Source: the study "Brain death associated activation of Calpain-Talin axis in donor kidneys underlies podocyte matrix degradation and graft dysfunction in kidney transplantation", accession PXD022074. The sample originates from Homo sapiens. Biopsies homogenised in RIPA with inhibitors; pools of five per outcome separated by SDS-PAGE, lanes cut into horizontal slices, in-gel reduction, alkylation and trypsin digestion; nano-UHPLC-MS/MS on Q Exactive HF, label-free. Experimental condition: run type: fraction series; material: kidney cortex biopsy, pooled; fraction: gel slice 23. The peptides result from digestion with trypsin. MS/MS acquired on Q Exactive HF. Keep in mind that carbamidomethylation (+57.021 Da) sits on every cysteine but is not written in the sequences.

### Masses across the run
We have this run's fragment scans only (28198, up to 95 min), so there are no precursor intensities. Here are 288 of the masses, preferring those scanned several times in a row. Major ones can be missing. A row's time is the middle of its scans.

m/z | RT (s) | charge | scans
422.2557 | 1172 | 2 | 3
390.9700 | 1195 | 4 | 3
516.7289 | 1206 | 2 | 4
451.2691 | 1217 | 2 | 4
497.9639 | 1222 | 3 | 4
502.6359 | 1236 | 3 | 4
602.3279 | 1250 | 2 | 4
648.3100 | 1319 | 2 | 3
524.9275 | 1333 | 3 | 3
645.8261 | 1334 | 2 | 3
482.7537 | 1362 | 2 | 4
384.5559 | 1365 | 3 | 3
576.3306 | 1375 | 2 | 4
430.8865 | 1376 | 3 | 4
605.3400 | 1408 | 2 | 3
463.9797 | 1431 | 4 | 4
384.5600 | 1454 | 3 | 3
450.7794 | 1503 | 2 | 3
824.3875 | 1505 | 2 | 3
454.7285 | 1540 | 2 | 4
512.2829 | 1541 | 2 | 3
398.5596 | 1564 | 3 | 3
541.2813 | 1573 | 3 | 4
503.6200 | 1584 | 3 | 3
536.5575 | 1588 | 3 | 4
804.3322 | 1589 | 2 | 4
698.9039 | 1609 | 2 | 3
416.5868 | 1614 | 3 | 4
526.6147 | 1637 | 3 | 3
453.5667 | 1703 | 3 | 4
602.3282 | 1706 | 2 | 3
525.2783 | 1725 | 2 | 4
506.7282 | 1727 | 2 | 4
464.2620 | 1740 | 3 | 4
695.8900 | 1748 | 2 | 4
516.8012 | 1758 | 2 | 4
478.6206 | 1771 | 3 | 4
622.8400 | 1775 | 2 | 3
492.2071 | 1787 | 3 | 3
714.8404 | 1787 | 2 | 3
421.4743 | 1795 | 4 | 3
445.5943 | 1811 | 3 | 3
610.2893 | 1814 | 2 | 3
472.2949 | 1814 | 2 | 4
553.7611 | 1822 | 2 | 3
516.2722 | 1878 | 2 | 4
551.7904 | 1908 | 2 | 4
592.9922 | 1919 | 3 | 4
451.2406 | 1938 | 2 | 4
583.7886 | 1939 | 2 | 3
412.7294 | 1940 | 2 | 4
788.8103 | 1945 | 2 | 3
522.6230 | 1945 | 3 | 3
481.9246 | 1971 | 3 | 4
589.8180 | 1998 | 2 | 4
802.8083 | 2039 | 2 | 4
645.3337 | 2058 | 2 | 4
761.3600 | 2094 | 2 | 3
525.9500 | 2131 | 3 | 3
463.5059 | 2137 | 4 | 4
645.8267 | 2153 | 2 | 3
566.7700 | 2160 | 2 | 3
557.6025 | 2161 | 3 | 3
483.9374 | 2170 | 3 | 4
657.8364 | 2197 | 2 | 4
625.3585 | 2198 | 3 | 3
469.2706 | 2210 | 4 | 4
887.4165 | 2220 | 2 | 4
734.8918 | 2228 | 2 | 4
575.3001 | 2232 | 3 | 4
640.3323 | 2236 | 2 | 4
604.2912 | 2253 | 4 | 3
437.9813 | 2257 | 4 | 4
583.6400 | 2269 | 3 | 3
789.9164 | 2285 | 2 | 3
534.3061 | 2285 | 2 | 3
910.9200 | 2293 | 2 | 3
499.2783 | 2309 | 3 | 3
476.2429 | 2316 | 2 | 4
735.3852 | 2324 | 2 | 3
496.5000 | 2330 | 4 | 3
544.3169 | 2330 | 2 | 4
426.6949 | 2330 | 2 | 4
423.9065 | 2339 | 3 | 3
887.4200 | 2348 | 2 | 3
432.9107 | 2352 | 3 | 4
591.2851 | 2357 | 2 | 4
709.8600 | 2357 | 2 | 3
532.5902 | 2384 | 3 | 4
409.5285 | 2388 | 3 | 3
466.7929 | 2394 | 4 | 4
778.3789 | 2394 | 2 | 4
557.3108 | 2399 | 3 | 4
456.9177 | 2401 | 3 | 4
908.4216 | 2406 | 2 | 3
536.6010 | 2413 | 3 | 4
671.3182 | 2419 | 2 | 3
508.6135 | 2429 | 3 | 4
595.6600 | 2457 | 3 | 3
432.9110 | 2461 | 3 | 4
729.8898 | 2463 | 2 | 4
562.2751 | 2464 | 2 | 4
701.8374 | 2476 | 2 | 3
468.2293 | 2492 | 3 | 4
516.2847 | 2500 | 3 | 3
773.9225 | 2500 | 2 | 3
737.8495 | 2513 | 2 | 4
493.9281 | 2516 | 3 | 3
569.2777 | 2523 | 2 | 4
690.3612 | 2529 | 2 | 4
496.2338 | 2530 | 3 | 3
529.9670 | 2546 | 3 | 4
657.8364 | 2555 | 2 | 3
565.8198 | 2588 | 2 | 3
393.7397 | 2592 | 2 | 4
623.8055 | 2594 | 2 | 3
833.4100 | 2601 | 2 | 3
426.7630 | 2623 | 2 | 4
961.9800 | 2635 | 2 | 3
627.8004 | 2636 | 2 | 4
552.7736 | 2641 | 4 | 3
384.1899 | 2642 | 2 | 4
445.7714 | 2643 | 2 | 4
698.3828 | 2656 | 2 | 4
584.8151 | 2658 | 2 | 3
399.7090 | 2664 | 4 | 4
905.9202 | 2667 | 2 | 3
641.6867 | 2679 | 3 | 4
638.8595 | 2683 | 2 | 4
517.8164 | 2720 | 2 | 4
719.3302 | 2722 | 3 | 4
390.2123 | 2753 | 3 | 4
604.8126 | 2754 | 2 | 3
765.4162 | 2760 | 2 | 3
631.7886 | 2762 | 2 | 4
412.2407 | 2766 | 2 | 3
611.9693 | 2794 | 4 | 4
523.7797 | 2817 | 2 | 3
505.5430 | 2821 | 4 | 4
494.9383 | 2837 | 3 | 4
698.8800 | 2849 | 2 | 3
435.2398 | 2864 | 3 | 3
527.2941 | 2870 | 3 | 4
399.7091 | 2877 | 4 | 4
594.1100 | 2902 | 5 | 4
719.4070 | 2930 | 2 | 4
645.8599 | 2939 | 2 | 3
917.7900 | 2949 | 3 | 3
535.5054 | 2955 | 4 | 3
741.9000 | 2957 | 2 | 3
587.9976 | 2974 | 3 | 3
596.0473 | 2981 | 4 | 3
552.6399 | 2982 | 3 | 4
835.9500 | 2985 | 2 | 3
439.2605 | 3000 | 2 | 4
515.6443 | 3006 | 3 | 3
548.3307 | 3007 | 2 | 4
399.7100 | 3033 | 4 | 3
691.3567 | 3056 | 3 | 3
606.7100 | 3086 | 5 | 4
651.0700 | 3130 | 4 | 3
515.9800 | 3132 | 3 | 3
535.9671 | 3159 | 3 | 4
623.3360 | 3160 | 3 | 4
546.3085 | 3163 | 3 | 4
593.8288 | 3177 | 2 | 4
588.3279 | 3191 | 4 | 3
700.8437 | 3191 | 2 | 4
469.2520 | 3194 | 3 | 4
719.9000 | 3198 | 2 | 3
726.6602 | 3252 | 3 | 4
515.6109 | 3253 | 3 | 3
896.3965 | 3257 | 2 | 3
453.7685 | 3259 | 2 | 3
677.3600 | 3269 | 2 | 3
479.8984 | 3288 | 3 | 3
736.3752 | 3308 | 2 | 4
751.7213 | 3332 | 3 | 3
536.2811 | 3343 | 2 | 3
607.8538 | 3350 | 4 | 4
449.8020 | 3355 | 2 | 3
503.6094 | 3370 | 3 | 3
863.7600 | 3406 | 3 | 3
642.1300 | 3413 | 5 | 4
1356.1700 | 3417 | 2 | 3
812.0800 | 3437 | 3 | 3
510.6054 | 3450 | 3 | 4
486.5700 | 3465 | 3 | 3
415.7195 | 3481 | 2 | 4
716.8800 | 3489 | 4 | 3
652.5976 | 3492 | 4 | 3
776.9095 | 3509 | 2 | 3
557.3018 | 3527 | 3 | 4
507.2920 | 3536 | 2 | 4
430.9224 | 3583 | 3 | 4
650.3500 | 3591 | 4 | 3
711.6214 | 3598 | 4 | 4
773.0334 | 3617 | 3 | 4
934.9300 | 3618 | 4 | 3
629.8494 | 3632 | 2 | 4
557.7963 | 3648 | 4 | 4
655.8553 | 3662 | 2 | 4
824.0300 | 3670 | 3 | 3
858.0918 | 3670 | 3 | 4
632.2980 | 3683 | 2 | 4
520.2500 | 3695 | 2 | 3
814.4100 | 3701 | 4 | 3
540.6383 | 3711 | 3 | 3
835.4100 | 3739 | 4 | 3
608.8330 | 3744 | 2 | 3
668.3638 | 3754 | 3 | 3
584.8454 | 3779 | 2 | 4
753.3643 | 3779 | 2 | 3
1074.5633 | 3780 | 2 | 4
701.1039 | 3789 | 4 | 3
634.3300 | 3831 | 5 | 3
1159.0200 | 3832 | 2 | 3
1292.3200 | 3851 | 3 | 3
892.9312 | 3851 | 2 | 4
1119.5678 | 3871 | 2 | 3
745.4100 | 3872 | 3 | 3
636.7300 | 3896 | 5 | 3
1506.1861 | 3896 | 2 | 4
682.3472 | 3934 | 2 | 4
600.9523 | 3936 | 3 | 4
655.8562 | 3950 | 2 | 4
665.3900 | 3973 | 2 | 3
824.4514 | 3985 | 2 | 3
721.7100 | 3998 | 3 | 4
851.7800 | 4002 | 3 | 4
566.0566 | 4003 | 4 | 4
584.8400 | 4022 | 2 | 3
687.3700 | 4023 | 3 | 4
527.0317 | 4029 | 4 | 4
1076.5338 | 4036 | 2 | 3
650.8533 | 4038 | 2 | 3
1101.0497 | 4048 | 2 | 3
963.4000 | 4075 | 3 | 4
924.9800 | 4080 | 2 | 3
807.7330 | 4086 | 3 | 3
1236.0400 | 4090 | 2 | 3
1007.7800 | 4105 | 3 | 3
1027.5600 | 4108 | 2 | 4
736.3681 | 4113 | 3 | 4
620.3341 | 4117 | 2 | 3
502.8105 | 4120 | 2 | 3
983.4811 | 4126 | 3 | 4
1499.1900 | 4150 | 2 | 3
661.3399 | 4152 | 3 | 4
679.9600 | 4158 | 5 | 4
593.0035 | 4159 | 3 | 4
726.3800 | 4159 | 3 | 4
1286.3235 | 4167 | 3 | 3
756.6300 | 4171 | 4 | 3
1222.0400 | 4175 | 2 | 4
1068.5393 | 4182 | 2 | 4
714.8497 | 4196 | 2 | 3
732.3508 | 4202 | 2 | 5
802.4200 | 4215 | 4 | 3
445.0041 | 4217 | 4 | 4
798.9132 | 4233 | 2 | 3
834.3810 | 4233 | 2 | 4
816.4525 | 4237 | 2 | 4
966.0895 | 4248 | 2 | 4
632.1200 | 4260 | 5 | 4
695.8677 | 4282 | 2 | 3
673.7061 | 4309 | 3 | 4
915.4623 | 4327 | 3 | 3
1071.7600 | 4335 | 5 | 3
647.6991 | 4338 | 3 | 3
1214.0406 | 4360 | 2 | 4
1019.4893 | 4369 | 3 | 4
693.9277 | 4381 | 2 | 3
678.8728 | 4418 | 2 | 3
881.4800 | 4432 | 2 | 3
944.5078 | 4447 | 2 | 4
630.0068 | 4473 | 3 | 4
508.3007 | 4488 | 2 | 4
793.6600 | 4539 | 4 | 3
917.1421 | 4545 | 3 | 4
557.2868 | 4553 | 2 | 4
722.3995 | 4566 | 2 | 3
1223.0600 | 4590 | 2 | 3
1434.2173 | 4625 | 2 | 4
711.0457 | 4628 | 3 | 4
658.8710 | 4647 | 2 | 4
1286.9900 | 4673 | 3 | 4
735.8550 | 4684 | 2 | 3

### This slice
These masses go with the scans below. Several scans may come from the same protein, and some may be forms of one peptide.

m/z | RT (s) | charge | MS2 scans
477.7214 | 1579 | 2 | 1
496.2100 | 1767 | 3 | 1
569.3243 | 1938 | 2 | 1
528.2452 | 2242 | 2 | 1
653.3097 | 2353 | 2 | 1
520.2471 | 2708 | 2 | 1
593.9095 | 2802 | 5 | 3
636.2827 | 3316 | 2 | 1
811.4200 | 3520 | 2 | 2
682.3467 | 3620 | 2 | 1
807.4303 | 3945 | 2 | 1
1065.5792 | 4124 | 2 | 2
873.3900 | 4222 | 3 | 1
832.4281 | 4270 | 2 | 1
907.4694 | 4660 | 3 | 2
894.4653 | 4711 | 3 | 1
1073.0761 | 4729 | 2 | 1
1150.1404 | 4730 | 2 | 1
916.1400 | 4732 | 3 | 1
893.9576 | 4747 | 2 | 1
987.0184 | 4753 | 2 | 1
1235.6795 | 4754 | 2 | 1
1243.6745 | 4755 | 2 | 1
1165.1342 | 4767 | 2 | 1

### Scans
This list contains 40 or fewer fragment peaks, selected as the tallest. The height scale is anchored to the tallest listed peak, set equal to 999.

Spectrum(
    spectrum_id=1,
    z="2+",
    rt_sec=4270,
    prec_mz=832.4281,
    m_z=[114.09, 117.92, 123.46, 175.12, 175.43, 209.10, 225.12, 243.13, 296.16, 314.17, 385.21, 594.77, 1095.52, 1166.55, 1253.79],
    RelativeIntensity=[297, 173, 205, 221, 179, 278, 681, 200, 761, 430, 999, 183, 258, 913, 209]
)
Matched peaks: 175.12 = y1 +R | 1095.52 = y9 | 1166.55 = y10 +A | 243.13 = b2 +(ac)-VT | 314.17 = b3 +A | 385.21 = b4 +A | 225.12 = b2-H2O | 296.16 = b3-H2O | 114.09 = a1
Interpretation: (ac)-VTAAIASNIWAAYDR
P(correct): 0.40
Could also be: something unlisted (prob. 0.60)

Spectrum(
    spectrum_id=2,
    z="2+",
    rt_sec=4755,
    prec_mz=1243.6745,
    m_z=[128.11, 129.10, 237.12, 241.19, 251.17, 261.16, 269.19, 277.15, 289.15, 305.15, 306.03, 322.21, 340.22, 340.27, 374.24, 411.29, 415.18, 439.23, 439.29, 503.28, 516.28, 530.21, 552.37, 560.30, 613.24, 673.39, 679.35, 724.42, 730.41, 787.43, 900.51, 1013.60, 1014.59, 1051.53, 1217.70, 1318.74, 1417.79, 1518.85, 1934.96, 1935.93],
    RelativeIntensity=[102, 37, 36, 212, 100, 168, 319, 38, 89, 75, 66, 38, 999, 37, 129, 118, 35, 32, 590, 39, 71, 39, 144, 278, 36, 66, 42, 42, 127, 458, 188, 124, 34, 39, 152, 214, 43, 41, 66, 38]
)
Matched peaks: 261.16 = y2 +NK | 374.24 = y3 +L | 503.28 = y4 +E | 560.30 = y5 +G | 673.39 = y6 +I | 730.41 = y7 +G | 787.43 = y8 +G | 900.51 = y9 +L | 1013.60 = y10 +L | 1217.70 = y12 +GF | 1318.74 = y13 +T | 1417.79 = y14 +V | 1518.85 = y15 +T | 1934.96 = y19 | 269.19 = b2 +(ac)-LI | 340.22 = b3 +A | 439.29 = b4 +V | 552.37 = b5 +I | 724.42 = b7 +GD | 129.10 = y1-H2O | 251.17 = b2-H2O | 322.21 = b3-H2O | 1051.53 = b10-H2O | 128.11 = a1 | 241.19 = a2 | 411.29 = a4
Interpretation: (ac)-LIAVIGDEDTVTGFLLGGIGELNK
P(correct): 0.90

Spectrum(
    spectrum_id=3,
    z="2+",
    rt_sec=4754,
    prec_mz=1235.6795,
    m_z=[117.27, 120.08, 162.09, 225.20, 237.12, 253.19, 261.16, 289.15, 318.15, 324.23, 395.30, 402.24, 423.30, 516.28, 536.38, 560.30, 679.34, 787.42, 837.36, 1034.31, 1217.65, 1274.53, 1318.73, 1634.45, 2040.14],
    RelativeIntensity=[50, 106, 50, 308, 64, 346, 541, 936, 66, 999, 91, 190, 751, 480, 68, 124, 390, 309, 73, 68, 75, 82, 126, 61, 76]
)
Matched peaks: 261.16 = y2 +NK | 560.30 = y5 +GEL | 787.42 = y8 +GGI | 1318.73 = y13 | 253.19 = b2 +(+26)-LI | 324.23 = b3 +A | 423.30 = b4 +V | 536.38 = b5 +I | 225.20 = a2 | 395.30 = a4 | 120.08 = immonium F
Interpretation: (+26)-LIAVIGDEDTVTGFLLGGIGELNK
P(correct): 0.40
Could also be: something unlisted (prob. 0.60)

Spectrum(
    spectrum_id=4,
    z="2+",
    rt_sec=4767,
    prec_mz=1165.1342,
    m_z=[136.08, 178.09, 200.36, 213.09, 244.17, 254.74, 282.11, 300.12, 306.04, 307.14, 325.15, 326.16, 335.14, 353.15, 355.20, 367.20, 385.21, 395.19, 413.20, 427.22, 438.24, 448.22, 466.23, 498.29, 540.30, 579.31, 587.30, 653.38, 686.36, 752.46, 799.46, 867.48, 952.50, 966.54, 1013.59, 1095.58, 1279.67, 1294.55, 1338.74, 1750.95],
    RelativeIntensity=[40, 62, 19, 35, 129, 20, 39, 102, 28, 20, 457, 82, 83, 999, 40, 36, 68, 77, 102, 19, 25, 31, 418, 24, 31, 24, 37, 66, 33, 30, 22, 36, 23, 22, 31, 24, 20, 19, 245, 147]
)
Matched peaks: 244.17 = y2 +PK | 587.30 = y5 +DVE | 686.36 = y6 +V | 799.46 = y7 +L | 1013.59 = y9 +TL | 1338.74 = y12 +PLD | 1750.95 = y16 | 353.15 = b2 +(ac)-YF | 466.23 = b3 +I | 579.31 = b4 +L | 355.20 = y3-H2O | 335.14 = b2-H2O | 448.22 = b3-H2O | 178.09 = a1 | 325.15 = a2 | 438.24 = a3 | 213.09 = internal PD | 282.11 = internal PDS-H2O | 300.12 = internal PDS | 413.20 = internal LPDS | 540.30 = internal PLDTL | 653.38 = internal PLDTLL | 136.08 = immonium Y
Interpretation: (ac)-YFILPDSLPLDTLLVDVEPK
P(correct): 0.40
Could also be: something unlisted (prob. 0.60)

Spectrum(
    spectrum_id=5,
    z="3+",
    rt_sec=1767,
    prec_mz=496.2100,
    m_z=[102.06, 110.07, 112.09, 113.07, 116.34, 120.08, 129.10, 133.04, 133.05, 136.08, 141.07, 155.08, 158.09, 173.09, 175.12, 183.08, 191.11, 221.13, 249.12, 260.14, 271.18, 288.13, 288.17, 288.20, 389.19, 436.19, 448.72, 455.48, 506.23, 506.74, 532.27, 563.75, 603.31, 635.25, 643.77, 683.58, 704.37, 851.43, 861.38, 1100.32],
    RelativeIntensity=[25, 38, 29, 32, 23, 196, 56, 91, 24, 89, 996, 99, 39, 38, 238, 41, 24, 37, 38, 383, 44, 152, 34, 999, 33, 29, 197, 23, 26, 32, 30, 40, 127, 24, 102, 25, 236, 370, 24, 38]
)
Matched peaks: 175.12 = y1 +R | 448.72 = y6(2+) | 506.23 = y7(2+) +D | 563.75 = y8(2+) +D | 643.77 = y9(2+) +C | 158.09 = y1-NH3 | 635.25 = y9-NH3(2+) | 183.08 = b2-H2O | 102.06 = a1 | 173.09 = a2 | 112.09 = immonium R-NH3 | 133.04 = immonium C(cam) | 136.08 = immonium Y | 506.74 = y7(2+) isotope
Interpretation: EACDDYRLCER
P(correct): 0.85
Could also be: something unlisted (prob. 0.15)

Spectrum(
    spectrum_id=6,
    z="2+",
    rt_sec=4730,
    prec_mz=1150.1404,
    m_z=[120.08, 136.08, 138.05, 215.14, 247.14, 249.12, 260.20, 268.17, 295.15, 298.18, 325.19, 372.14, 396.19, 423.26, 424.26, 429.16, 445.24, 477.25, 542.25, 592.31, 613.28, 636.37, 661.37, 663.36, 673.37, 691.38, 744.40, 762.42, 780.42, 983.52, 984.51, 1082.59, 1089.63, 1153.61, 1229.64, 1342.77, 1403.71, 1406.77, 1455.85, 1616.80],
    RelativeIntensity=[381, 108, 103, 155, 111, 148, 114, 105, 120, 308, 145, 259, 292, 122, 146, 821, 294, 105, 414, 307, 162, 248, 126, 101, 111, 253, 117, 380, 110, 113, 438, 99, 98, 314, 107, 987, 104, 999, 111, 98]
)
Matched peaks: 260.20 = y2 +LK | 423.26 = y3 +Y | 636.37 = y5 +NV | 983.52 = y8 +SM(ox)L | 1082.59 = y9 +V | 1153.61 = y10 +A | 1406.77 = y13 +PGV | 215.14 = b2 +TL | 780.42 = b7 | 1342.77 = y13-CH4SO | 1455.85 = y14-CH4SO | 298.18 = b3-H2O | 445.24 = b4-H2O | 592.31 = b5-H2O | 691.38 = b6-H2O | 762.42 = b7-H2O | 247.14 = internal FV | 249.12 = internal TF | 268.17 = internal LPG | 325.19 = internal PGVA | 396.19 = internal TFF | 424.26 = internal PGVAV | 120.08 = immonium F | 136.08 = immonium Y
Interpretation: TLTFFVALPGVAVSM(ox)LNVYLK
P(correct): 0.90

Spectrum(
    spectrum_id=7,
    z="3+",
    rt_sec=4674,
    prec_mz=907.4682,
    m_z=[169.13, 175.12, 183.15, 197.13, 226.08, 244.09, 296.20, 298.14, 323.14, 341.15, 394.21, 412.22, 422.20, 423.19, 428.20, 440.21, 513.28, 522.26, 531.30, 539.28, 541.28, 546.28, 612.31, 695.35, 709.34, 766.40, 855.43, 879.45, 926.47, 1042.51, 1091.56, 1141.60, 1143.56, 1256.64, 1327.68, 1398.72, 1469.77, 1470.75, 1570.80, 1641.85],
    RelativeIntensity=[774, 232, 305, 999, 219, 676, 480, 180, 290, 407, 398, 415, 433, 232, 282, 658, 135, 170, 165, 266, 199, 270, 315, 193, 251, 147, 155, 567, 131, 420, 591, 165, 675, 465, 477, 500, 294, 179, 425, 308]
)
Matched peaks: 175.12 = y1 +R | 546.28 = y4 +SFH | 709.34 = y5 +Y | 879.45 = y7 +GL | 1042.51 = y8 +Y | 1143.56 = y9 +T | 1256.64 = y10 +L | 1327.68 = y11 +A | 1398.72 = y12 +A | 1469.77 = y13 +A | 1570.80 = y14 +T | 1641.85 = y15 +A | 1091.56 = y20(2+) | 244.09 = b2 +EN | 341.15 = b3 +P | 440.21 = b4 +V | 539.28 = b5 +V | 226.08 = b2-H2O | 323.14 = b3-H2O | 422.20 = b4-H2O | 423.19 = b4-NH3 | 522.26 = b5-NH3 | 412.22 = a4 | 169.13 = internal PV-CO | 197.13 = internal PV | 296.20 = internal PVV | 428.20 = internal PIGC | 541.28 = internal PIGCL | 612.31 = internal PIGCLA
Interpretation: ENPVVPIGCLATAAALTYGLYSFHR
P(correct): 0.99

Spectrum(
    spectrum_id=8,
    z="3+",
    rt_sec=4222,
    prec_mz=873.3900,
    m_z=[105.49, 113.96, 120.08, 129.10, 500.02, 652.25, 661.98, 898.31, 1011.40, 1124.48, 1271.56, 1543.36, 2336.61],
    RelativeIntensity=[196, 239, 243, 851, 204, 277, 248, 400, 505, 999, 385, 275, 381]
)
Matched peaks: 652.25 = y5 | 898.31 = y7 +MD | 1011.40 = y8 +L | 1124.48 = y9 +I | 1271.56 = y10 +F | 120.08 = immonium F
Interpretation: N(deam)GNQAFNEDNLKFILMDCMEGR with an M+1 precursor
P(correct): 0.25
Could also be: NGN(deam)QAFNEDNLKFILMDCMEGR with an M+1 precursor (prob. 0.10); NGNQAFNEDN(deam)LKFILMDCMEGR with an M+1 precursor (prob. 0.10); NGNQAFN(deam)EDNLKFILMDCMEGR with an M+1 precursor (prob. 0.10); something unlisted (prob. 0.45)

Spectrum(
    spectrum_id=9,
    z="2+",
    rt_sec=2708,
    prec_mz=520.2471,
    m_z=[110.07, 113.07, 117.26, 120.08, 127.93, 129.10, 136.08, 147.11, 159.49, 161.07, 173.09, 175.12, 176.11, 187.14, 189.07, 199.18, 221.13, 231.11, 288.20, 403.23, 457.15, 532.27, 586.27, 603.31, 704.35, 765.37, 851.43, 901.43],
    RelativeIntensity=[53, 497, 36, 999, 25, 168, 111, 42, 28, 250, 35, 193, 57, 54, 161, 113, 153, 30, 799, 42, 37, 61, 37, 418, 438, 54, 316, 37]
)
Matched peaks: 175.12 = y1 +R | 288.20 = y2 +L | 403.23 = y3 +D | 532.27 = y4 +E | 603.31 = y5 +A | 704.35 = y6 +T | 851.43 = y7 +F | 189.07 = b2 +GM | 586.27 = y5-NH3 | 161.07 = a2 | 173.09 = internal TA | 120.08 = immonium F
Interpretation: GMFTAEDLR
P(correct): 0.99

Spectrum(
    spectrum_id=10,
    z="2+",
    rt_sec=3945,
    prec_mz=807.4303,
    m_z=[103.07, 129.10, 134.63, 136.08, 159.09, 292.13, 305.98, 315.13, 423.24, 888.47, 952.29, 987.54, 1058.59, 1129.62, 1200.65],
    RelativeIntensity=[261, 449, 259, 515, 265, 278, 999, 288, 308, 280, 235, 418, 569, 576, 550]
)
Matched peaks: 888.47 = y8 | 987.54 = y9 +V | 1058.59 = y10 +A | 1129.62 = y11 +A | 1200.65 = y12 +A | 129.10 = a2 | 315.13 = internal GGEA
Interpretation: VGGEAAAAVEELVSGVR
P(correct): 0.90

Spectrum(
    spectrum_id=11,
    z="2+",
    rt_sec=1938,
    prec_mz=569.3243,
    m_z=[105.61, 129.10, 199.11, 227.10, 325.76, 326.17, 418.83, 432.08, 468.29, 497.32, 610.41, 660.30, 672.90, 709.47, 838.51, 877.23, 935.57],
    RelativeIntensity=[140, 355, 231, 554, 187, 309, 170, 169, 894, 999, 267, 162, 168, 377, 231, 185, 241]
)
Matched peaks: 497.32 = y4 | 610.41 = y5 +L | 709.47 = y6 +V | 838.51 = y7 +E | 935.57 = y8 +P | 468.29 = y8(2+) | 199.11 = internal PE-CO | 227.10 = internal PE | 326.17 = internal PEV
Interpretation: MAPEVLPKPR
P(correct): 0.99

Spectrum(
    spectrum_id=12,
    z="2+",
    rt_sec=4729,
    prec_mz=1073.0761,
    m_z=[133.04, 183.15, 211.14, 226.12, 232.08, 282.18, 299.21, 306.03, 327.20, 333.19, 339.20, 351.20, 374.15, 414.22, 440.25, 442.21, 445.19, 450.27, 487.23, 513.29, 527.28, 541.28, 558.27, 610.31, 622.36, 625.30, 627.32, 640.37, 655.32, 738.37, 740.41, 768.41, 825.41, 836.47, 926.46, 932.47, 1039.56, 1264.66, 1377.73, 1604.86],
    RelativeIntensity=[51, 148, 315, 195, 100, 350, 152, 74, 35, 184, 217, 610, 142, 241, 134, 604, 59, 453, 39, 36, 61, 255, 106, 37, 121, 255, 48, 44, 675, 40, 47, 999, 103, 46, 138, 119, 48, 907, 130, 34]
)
Matched peaks: 333.19 = y2 +WK | 625.30 = y4 +YE | 738.37 = y5 +I | 825.41 = y6 +S | 926.46 = y7 +T | 1039.56 = y8 +I | 1264.66 = y10 +PQ | 1377.73 = y11 +I | 1604.86 = y13 +NL | 211.14 = b2 +(+26)-LA | 282.18 = b3 +A | 442.21 = b4 +C | 541.28 = b5 +V | 655.32 = b6 +N | 768.41 = b7 +L | 183.15 = a2 | 414.22 = a4 | 513.29 = a5 | 627.32 = a6 | 740.41 = a7 | 226.12 = internal PQ | 232.08 = internal AC | 327.20 = internal VNL | 339.20 = internal IPQ | 374.15 = internal CVN | 440.25 = internal PQIT | 445.19 = internal ACVN | 487.23 = internal CVNL | 527.28 = internal PQITS | 640.37 = internal PQITSI | 133.04 = immonium C(cam)
Interpretation: (+26)-LAACVNLIPQITSIYEWK
P(correct): 0.90

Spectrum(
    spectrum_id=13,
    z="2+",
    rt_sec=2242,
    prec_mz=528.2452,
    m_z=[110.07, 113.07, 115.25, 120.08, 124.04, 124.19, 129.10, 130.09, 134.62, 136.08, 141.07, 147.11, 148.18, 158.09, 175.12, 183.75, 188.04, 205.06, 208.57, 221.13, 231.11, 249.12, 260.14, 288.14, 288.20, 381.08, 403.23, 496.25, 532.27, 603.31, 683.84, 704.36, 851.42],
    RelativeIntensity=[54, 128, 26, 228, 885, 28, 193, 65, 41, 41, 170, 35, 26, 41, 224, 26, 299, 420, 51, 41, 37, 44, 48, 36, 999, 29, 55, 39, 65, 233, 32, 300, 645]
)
Relative to scan 9, this peptide measures about 16.00 Da heavier. The peaks in common include scan 9's y1, y2, y3, y4, y5, y6 and y7. Shifted by that mass: scan 9's b2 to 205.06.
Matched peaks: 175.12 = y1 +R | 288.20 = y2 +L | 403.23 = y3 +D | 532.27 = y4 +E | 603.31 = y5 +A | 704.36 = y6 +T | 851.42 = y7 +F | 205.06 = b2 +GM(ox) | 158.09 = y1-NH3 | 141.07 = b2-CH4SO | 496.25 = prec-CH4SO(2+) | 221.13 = internal FT-CO | 231.11 = internal FT-H2O | 249.12 = internal FT | 120.08 = immonium F
Interpretation: GM(ox)FTAEDLR
P(correct): 0.99

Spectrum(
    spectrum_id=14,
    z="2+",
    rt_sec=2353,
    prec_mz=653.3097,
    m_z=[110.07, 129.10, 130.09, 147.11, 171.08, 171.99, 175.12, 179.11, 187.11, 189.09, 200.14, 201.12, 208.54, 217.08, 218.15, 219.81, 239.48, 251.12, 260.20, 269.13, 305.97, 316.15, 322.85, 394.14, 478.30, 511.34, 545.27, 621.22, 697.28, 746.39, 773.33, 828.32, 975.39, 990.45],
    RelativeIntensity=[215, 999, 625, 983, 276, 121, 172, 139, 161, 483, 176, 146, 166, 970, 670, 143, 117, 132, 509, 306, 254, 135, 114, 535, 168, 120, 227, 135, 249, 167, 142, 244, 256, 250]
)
Matched peaks: 147.11 = y1 +K | 218.15 = y2 +A | 478.30 = y4 +FI | 545.27 = y9(2+) | 217.08 = b2 +TD | 316.15 = b3 +V | 697.28 = b6 +EDH | 828.32 = b7 +M | 975.39 = b8 +F | 129.10 = y1-H2O | 130.09 = y1-NH3 | 200.14 = y2-H2O | 201.12 = y2-NH3 | 189.09 = a2 | 110.07 = immonium H
Interpretation: TDVEDHMFIAK
P(correct): 0.99

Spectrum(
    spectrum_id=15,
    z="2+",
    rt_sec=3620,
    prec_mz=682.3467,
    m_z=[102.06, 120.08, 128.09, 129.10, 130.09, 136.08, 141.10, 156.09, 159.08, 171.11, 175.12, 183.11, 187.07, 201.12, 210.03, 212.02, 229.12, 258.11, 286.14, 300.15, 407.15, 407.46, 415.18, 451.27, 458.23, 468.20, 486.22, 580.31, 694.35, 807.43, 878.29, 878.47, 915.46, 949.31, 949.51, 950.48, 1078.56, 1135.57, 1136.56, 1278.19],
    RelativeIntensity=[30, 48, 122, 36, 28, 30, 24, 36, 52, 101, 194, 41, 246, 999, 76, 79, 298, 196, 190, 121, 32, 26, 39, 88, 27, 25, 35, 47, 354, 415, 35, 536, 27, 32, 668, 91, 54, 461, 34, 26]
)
Matched peaks: 175.12 = y1 +R | 451.27 = y3 +YL | 580.31 = y4 +E | 694.35 = y5 +N | 807.43 = y6 +L | 878.47 = y7 +A | 949.51 = y8 +A | 1078.56 = y9 +E | 1135.57 = y10 +G | 229.12 = b2 +DL | 286.14 = b3 +G | 415.18 = b4 +E | 486.22 = b5 +A | 468.20 = b5-H2O | 201.12 = a2 | 159.08 = internal GE-CO | 171.11 = internal LG | 187.07 = internal GE | 258.11 = internal GEA | 300.15 = internal LGE | 102.06 = immonium E | 136.08 = immonium Y
Interpretation: DLGEAALNEYLR
P(correct): 0.99

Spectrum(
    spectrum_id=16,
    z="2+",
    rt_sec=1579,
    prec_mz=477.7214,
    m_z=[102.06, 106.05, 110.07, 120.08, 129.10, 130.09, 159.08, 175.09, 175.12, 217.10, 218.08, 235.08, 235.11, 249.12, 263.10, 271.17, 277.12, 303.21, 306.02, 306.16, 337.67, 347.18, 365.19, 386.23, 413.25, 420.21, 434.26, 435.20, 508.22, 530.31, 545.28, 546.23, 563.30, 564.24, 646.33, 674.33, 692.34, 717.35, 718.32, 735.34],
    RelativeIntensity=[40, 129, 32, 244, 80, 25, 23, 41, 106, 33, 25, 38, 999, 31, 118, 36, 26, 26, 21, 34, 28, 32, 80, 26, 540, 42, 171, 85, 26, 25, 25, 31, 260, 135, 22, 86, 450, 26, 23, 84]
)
Matched peaks: 303.21 = y2 +RK | 434.26 = y3 +M | 563.30 = y4 +E | 692.34 = y5 +E | 420.21 = y6(2+) +F | 263.10 = b2 +DF | 129.10 = y1-H2O | 130.09 = y1-NH3 | 545.28 = y4-H2O | 674.33 = y5-H2O | 337.67 = y5-H2O(2+) | 235.11 = a2 | 249.12 = internal FE-CO | 277.12 = internal FE | 546.23 = internal EEMR | 102.06 = immonium E | 120.08 = immonium F
Interpretation: DFEEMRK
P(correct): 0.90

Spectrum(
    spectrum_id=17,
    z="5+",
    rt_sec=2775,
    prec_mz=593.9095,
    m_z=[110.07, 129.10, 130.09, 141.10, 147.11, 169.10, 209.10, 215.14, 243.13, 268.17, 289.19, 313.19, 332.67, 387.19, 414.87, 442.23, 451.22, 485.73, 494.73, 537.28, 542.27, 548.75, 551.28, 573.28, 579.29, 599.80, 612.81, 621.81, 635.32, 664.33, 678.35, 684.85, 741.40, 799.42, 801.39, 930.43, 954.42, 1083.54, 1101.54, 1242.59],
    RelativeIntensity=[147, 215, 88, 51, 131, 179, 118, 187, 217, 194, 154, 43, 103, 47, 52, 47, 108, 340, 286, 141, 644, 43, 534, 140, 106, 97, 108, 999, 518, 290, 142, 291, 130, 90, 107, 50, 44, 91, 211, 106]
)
Matched peaks: 147.11 = y1 +K | 289.19 = y3 +AA | 664.33 = y6 +PYD | 332.67 = y6(2+) | 801.39 = y7 +H | 930.43 = y8 +E | 573.28 = y10(2+) +SK | 621.81 = y11(2+) +P | 414.87 = y11(3+) | 678.35 = y12(2+) +I | 799.42 = y14(2+) +LE | 209.10 = b2 +HA | 387.19 = b7(2+) | 451.22 = b8(2+) +Q | 494.73 = b9(2+) +S | 1101.54 = b10 +I | 551.28 = b10(2+) | 599.80 = b11(2+) +P | 635.32 = b12(2+) +A | 684.85 = b13(2+) +V | 741.40 = b14(2+) +L | 129.10 = y1-H2O | 130.09 = y1-NH3 | 612.81 = y11-H2O(2+) | 485.73 = b9-H2O(2+) | 1083.54 = b10-H2O | 542.27 = b10-H2O(2+) | 141.10 = internal PA-CO | 169.10 = internal PA | 215.14 = internal LE-CO | 243.13 = internal LE | 268.17 = internal PAV | 313.19 = internal PSK | 442.23 = internal PSKE | 579.29 = internal PSKEH | 110.07 = immonium H
Interpretation: HALDAHQQSIPAVLEIPSKEHPYDAAK
P(correct): 0.99

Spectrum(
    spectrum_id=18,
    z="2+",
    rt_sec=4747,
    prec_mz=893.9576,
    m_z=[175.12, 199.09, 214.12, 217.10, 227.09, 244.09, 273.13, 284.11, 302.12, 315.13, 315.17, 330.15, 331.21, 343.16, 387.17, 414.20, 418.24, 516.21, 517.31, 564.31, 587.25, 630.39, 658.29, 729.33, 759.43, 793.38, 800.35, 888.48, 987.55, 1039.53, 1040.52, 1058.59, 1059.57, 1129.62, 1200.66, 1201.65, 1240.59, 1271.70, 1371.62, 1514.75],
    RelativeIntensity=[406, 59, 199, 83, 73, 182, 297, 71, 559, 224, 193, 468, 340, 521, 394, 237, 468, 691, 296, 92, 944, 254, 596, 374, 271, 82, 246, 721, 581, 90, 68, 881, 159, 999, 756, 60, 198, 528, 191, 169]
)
Relative to scan 10, this peptide measures about 173.05 Da heavier. Shared peaks include that scan's y8, y9, y10, y11 and y12.
Matched peaks: 175.12 = y1 +R | 331.21 = y3 +GV | 418.24 = y4 +S | 517.31 = y5 +V | 630.39 = y6 +L | 759.43 = y7 +E | 888.48 = y8 +E | 987.55 = y9 +V | 1058.59 = y10 +A | 1129.62 = y11 +A | 1200.66 = y12 +A | 1271.70 = y13 +A | 273.13 = b2 +(ac)-MV | 330.15 = b3 +G | 387.17 = b4 +G | 516.21 = b5 +E | 587.25 = b6 +A | 658.29 = b7 +A | 729.33 = b8 +A | 800.35 = b9 +A | 214.12 = internal VGG | 244.09 = internal GGE | 315.13 = internal GGEA | 343.16 = internal VGGE
Interpretation: (ac)-MVGGEAAAAVEELVSGVR
P(correct): 0.99

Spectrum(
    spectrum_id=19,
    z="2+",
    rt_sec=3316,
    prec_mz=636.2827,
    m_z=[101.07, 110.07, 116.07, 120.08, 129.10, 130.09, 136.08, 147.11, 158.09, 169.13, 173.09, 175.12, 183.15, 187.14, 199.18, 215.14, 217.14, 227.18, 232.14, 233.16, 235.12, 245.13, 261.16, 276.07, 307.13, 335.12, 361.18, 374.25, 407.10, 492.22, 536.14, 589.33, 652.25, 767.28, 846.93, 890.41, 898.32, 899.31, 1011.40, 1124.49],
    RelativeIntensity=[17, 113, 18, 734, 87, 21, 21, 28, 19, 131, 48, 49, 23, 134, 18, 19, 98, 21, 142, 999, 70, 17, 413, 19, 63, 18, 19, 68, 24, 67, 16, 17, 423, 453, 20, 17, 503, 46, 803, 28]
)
Matched peaks: 175.12 = y1 +R | 232.14 = y2 +G | 361.18 = y3 +E | 492.22 = y4 +M | 652.25 = y5 +C | 767.28 = y6 +D | 898.32 = y7 +M | 1011.40 = y8 +L | 1124.49 = y9 +I | 261.16 = b2 +FI | 374.25 = b3 +L | 158.09 = y1-NH3 | 233.16 = a2 | 199.18 = internal IL-CO | 217.14 = internal LM-CO | 227.18 = internal IL | 245.13 = internal LM | 276.07 = internal DC | 407.10 = internal MDC | 120.08 = immonium F
Interpretation: FILMDCMEGR
P(correct): 0.99

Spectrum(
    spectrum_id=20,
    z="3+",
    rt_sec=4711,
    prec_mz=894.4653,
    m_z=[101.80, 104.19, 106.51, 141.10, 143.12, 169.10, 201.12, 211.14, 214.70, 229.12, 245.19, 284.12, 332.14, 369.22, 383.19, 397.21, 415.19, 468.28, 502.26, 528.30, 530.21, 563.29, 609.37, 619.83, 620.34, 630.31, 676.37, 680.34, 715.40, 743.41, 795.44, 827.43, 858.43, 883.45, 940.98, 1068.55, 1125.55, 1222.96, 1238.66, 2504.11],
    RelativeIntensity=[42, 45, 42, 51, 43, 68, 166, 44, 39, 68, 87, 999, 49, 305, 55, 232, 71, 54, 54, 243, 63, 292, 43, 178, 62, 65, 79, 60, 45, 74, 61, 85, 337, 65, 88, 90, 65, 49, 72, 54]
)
Matched peaks: 245.19 = y2 +II | 528.30 = y5 +PAD | 332.14 = b3 +GHH | 502.26 = b5 +VA | 630.31 = b6 +Q | 743.41 = b7 +L | 858.43 = b8 +D | 1068.55 = b10 +PL | 1125.55 = b11 +G | 563.29 = b11(2+) | 1238.66 = b12 +I | 619.83 = b12(2+) | 676.37 = b13(2+) +L | 883.45 = b17(2+) | 940.98 = b18(2+) +D | 609.37 = y6-H2O | 715.40 = a7 | 284.12 = internal PAD | 383.19 = internal DPLG | 397.21 = internal PADI
Interpretation: GHHVAQLDPLGILDADLDSSVPADII
P(correct): 0.99

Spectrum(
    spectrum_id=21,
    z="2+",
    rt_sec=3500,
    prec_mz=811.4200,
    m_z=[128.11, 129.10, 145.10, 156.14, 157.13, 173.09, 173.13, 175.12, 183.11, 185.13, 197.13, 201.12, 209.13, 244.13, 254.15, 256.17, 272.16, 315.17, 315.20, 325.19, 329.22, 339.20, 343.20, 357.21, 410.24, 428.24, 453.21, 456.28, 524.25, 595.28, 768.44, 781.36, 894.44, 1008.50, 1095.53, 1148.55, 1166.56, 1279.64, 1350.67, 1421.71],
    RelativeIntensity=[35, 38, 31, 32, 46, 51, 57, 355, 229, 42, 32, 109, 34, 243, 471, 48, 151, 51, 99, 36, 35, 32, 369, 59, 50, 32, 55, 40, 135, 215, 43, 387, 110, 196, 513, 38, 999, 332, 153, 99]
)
Matched peaks: 175.12 = y1 +R | 453.21 = y3 +YD | 524.25 = y4 +A | 595.28 = y5 +A | 781.36 = y6 +W | 894.44 = y7 +I | 1008.50 = y8 +N | 1095.53 = y9 +S | 1166.56 = y10 +A | 1279.64 = y11 +I | 1350.67 = y12 +A | 1421.71 = y13 +A | 201.12 = b2 +VT | 272.16 = b3 +A | 343.20 = b4 +A | 456.28 = b5 +I | 1148.55 = y10-H2O | 183.11 = b2-H2O | 254.15 = b3-H2O | 325.19 = b4-H2O | 173.13 = a2 | 315.20 = a4 | 145.10 = internal TA-CO | 157.13 = internal AI-CO | 173.09 = internal TA | 185.13 = internal AI | 244.13 = internal TAA | 256.17 = internal AAI | 315.17 = internal SNI | 357.21 = internal TAAI
Interpretation: VTAAIASNIWAAYDR
P(correct): 0.99

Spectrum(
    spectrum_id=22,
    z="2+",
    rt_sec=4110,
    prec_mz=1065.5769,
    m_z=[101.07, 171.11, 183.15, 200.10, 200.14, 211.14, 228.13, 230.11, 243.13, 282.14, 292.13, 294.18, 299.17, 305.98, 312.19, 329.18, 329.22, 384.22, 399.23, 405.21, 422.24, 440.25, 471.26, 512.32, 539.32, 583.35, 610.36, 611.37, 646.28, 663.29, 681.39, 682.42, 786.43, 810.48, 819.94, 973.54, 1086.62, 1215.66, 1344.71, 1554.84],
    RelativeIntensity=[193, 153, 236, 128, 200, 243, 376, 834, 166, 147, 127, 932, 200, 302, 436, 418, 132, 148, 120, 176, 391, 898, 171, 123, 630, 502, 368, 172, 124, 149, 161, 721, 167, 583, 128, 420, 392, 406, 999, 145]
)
Matched peaks: 786.43 = y8 | 200.14 = b2 +AK | 399.23 = b4 +AQ | 583.35 = b6 +AL | 682.42 = b7 +V | 810.48 = b8 +Q | 973.54 = b9 +Y | 1086.62 = b10 +L | 1215.66 = b11 +E | 1344.71 = b12 +E | 1554.84 = b14 +PL | 230.11 = y3-H2O | 329.18 = y4-H2O | 819.94 = b15-NH3(2+) | 171.11 = internal VA | 183.15 = internal PL-CO | 200.10 = internal AQ | 211.14 = internal PL | 228.13 = internal VQ | 243.13 = internal LE | 292.13 = internal QY | 294.18 = internal PLT-H2O | 299.17 = internal QVA | 312.19 = internal PLT | 384.22 = internal AQAL | 405.21 = internal QYL | 440.25 = internal PLTQ | 539.32 = internal PLTQV | 610.36 = internal PLTQVA | 101.07 = immonium Q
Interpretation: AKAQALVQYLEEPLTQVAAS
P(correct): 0.99

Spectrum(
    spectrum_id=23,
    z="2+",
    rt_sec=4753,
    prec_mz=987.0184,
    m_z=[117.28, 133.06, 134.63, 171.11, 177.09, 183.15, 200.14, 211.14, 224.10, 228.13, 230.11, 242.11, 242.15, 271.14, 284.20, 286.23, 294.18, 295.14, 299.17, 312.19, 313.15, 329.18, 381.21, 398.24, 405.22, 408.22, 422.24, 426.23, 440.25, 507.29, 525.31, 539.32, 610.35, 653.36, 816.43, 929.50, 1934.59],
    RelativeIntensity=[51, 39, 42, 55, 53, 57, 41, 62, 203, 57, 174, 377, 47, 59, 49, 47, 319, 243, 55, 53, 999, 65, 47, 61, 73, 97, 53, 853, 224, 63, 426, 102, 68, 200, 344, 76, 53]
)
Matched peaks: 177.09 = y2 +AS | 242.11 = b2 +(ac)-AQ | 313.15 = b3 +A | 426.23 = b4 +L | 525.31 = b5 +V | 653.36 = b6 +Q | 816.43 = b7 +Y | 929.50 = b8 +L | 230.11 = y3-H2O | 329.18 = y4-H2O | 224.10 = b2-H2O | 295.14 = b3-H2O | 408.22 = b4-H2O | 507.29 = b5-H2O | 398.24 = a4 | 171.11 = internal VA | 183.15 = internal PL-CO | 211.14 = internal PL | 228.13 = internal VQ | 284.20 = internal ALV | 294.18 = internal PLT-H2O | 299.17 = internal QVA | 312.19 = internal PLT | 405.22 = internal QYL | 440.25 = internal PLTQ | 539.32 = internal PLTQV | 610.35 = internal PLTQVA
Interpretation: (ac)-AQALVQYLEEPLTQVAAS
P(correct): 0.40
Could also be: something unlisted (prob. 0.60)

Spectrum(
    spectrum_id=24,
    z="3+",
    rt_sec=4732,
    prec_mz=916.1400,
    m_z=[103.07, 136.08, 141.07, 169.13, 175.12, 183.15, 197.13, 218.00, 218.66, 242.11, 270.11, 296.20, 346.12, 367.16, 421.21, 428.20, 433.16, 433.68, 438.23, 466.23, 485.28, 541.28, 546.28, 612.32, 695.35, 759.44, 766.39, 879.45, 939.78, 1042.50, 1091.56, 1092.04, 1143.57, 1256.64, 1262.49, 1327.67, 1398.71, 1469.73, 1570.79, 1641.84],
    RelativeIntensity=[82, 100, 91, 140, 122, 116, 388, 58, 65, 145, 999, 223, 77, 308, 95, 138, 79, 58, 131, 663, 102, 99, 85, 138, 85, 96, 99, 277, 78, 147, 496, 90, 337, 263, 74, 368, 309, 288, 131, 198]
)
Relative to scan 7, this peptide measures about 26.02 Da heavier. Recurring here: that scan's y8, y9, y10, y11, y12, y14, y15 and y20(2+). Shifted by that mass: that scan's b2 to 270.11, b3 to 367.16, b4 to 466.23.
Matched peaks: 175.12 = y1 +R | 546.28 = y4 +SFH | 879.45 = y7 +GLY | 1042.50 = y8 +Y | 1143.57 = y9 +T | 1256.64 = y10 +L | 1327.67 = y11 +A | 1398.71 = y12 +A | 1469.73 = y13 +A | 1570.79 = y14 +T | 1641.84 = y15 +A | 1091.56 = y20(2+) | 270.11 = b2 +(+26)-EN | 367.16 = b3 +P | 466.23 = b4 +V | 242.11 = a2 | 438.23 = a4 | 169.13 = internal PV-CO | 197.13 = internal PV | 296.20 = internal PVV | 421.21 = internal GLYS | 428.20 = internal PIGC | 541.28 = internal PIGCL | 612.32 = internal PIGCLA | 136.08 = immonium Y
Interpretation: (+26)-ENPVVPIGCLATAAALTYGLYSFHR
P(correct): 0.90

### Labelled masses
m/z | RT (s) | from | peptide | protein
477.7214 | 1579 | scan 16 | DFEEMRK | COX6C
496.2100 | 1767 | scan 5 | EACDDYRLCER | MGP
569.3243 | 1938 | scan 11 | MAPEVLPKPR | COX6C
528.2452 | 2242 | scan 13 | GM(ox)FTAEDLR | ATP6V1F
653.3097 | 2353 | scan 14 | TDVEDHMFIAK | ALDH1L1
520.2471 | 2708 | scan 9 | GMFTAEDLR | ATP6V1F
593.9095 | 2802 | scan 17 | HALDAHQQSIPAVLEIPSKEHPYDAAK | ATP6V1F
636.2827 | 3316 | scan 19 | FILMDCMEGR | LAMTOR2
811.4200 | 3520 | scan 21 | VTAAIASNIWAAYDR | LAMTOR2
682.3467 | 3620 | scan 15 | DLGEAALNEYLR | ALDH1L1
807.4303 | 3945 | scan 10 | VGGEAAAAVEELVSGVR | CDKN2AIPNL
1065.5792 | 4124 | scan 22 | AKAQALVQYLEEPLTQVAAS | LAMTOR2
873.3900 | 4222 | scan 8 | N(deam)GNQAFNEDNLKFILMDCMEGR with an M+1 precursor (only a guess) | LAMTOR2, if the peptide is right
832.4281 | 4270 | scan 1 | (ac)-VTAAIASNIWAAYDR (only a guess) | LAMTOR2, if the peptide is right
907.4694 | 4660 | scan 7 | ENPVVPIGCLATAAALTYGLYSFHR | HIGD2A
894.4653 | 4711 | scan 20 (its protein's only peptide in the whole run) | GHHVAQLDPLGILDADLDSSVPADII | OGDH (rests on one peptide)
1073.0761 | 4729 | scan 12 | (+26)-LAACVNLIPQITSIYEWK | CUTA
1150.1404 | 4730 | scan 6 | TLTFFVALPGVAVSM(ox)LNVYLK | COX6A1
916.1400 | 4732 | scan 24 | (+26)-ENPVVPIGCLATAAALTYGLYSFHR | HIGD2A
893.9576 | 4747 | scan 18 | (ac)-MVGGEAAAAVEELVSGVR | CDKN2AIPNL
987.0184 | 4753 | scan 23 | (ac)-AQALVQYLEEPLTQVAAS (only a guess) | LAMTOR2, if the peptide is right
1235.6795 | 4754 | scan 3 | (+26)-LIAVIGDEDTVTGFLLGGIGELNK (only a guess) | ATP6V1F, if the peptide is right
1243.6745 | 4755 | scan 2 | (ac)-LIAVIGDEDTVTGFLLGGIGELNK | ATP6V1F
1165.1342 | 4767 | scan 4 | (ac)-YFILPDSLPLDTLLVDVEPK (only a guess) | SNRPD1, if the peptide is right

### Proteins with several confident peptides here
- Scans 2, 9, 13 and 17: 3 peptides of V-type proton ATPase subunit F (ATP6V1F, Q16864). These scans cover residues 7-30, 76-102 and 111-119 of its 119 residues. Scan 3 may belong here too.
- Scans 10 and 18: 2 peptides of CDKN2AIP N-terminal-like protein (CDKN2AIPNL, Q96HQ2). These scans cover residues 1-18 of its 116 residues.
- Scans 11 and 16: 2 peptides of Cytochrome c oxidase subunit 6C (COX6C, P09669). These scans cover residues 1-10 and 61-67 of its 75 residues.
- Scans 14 and 15: 2 peptides of Cytosolic 10-formyltetrahydrofolate dehydrogenase (ALDH1L1, O75891). These scans cover residues 792-802 and 883-894 of its 902 residues.
- Scans 19, 21 and 22: 3 peptides of Ragulator complex protein LAMTOR2 (LAMTOR2, Q9Y2Q5). These scans cover residues 44-58, 71-80 and 106-125 of its 125 residues. Scans 1, 8 and 23 may belong here too.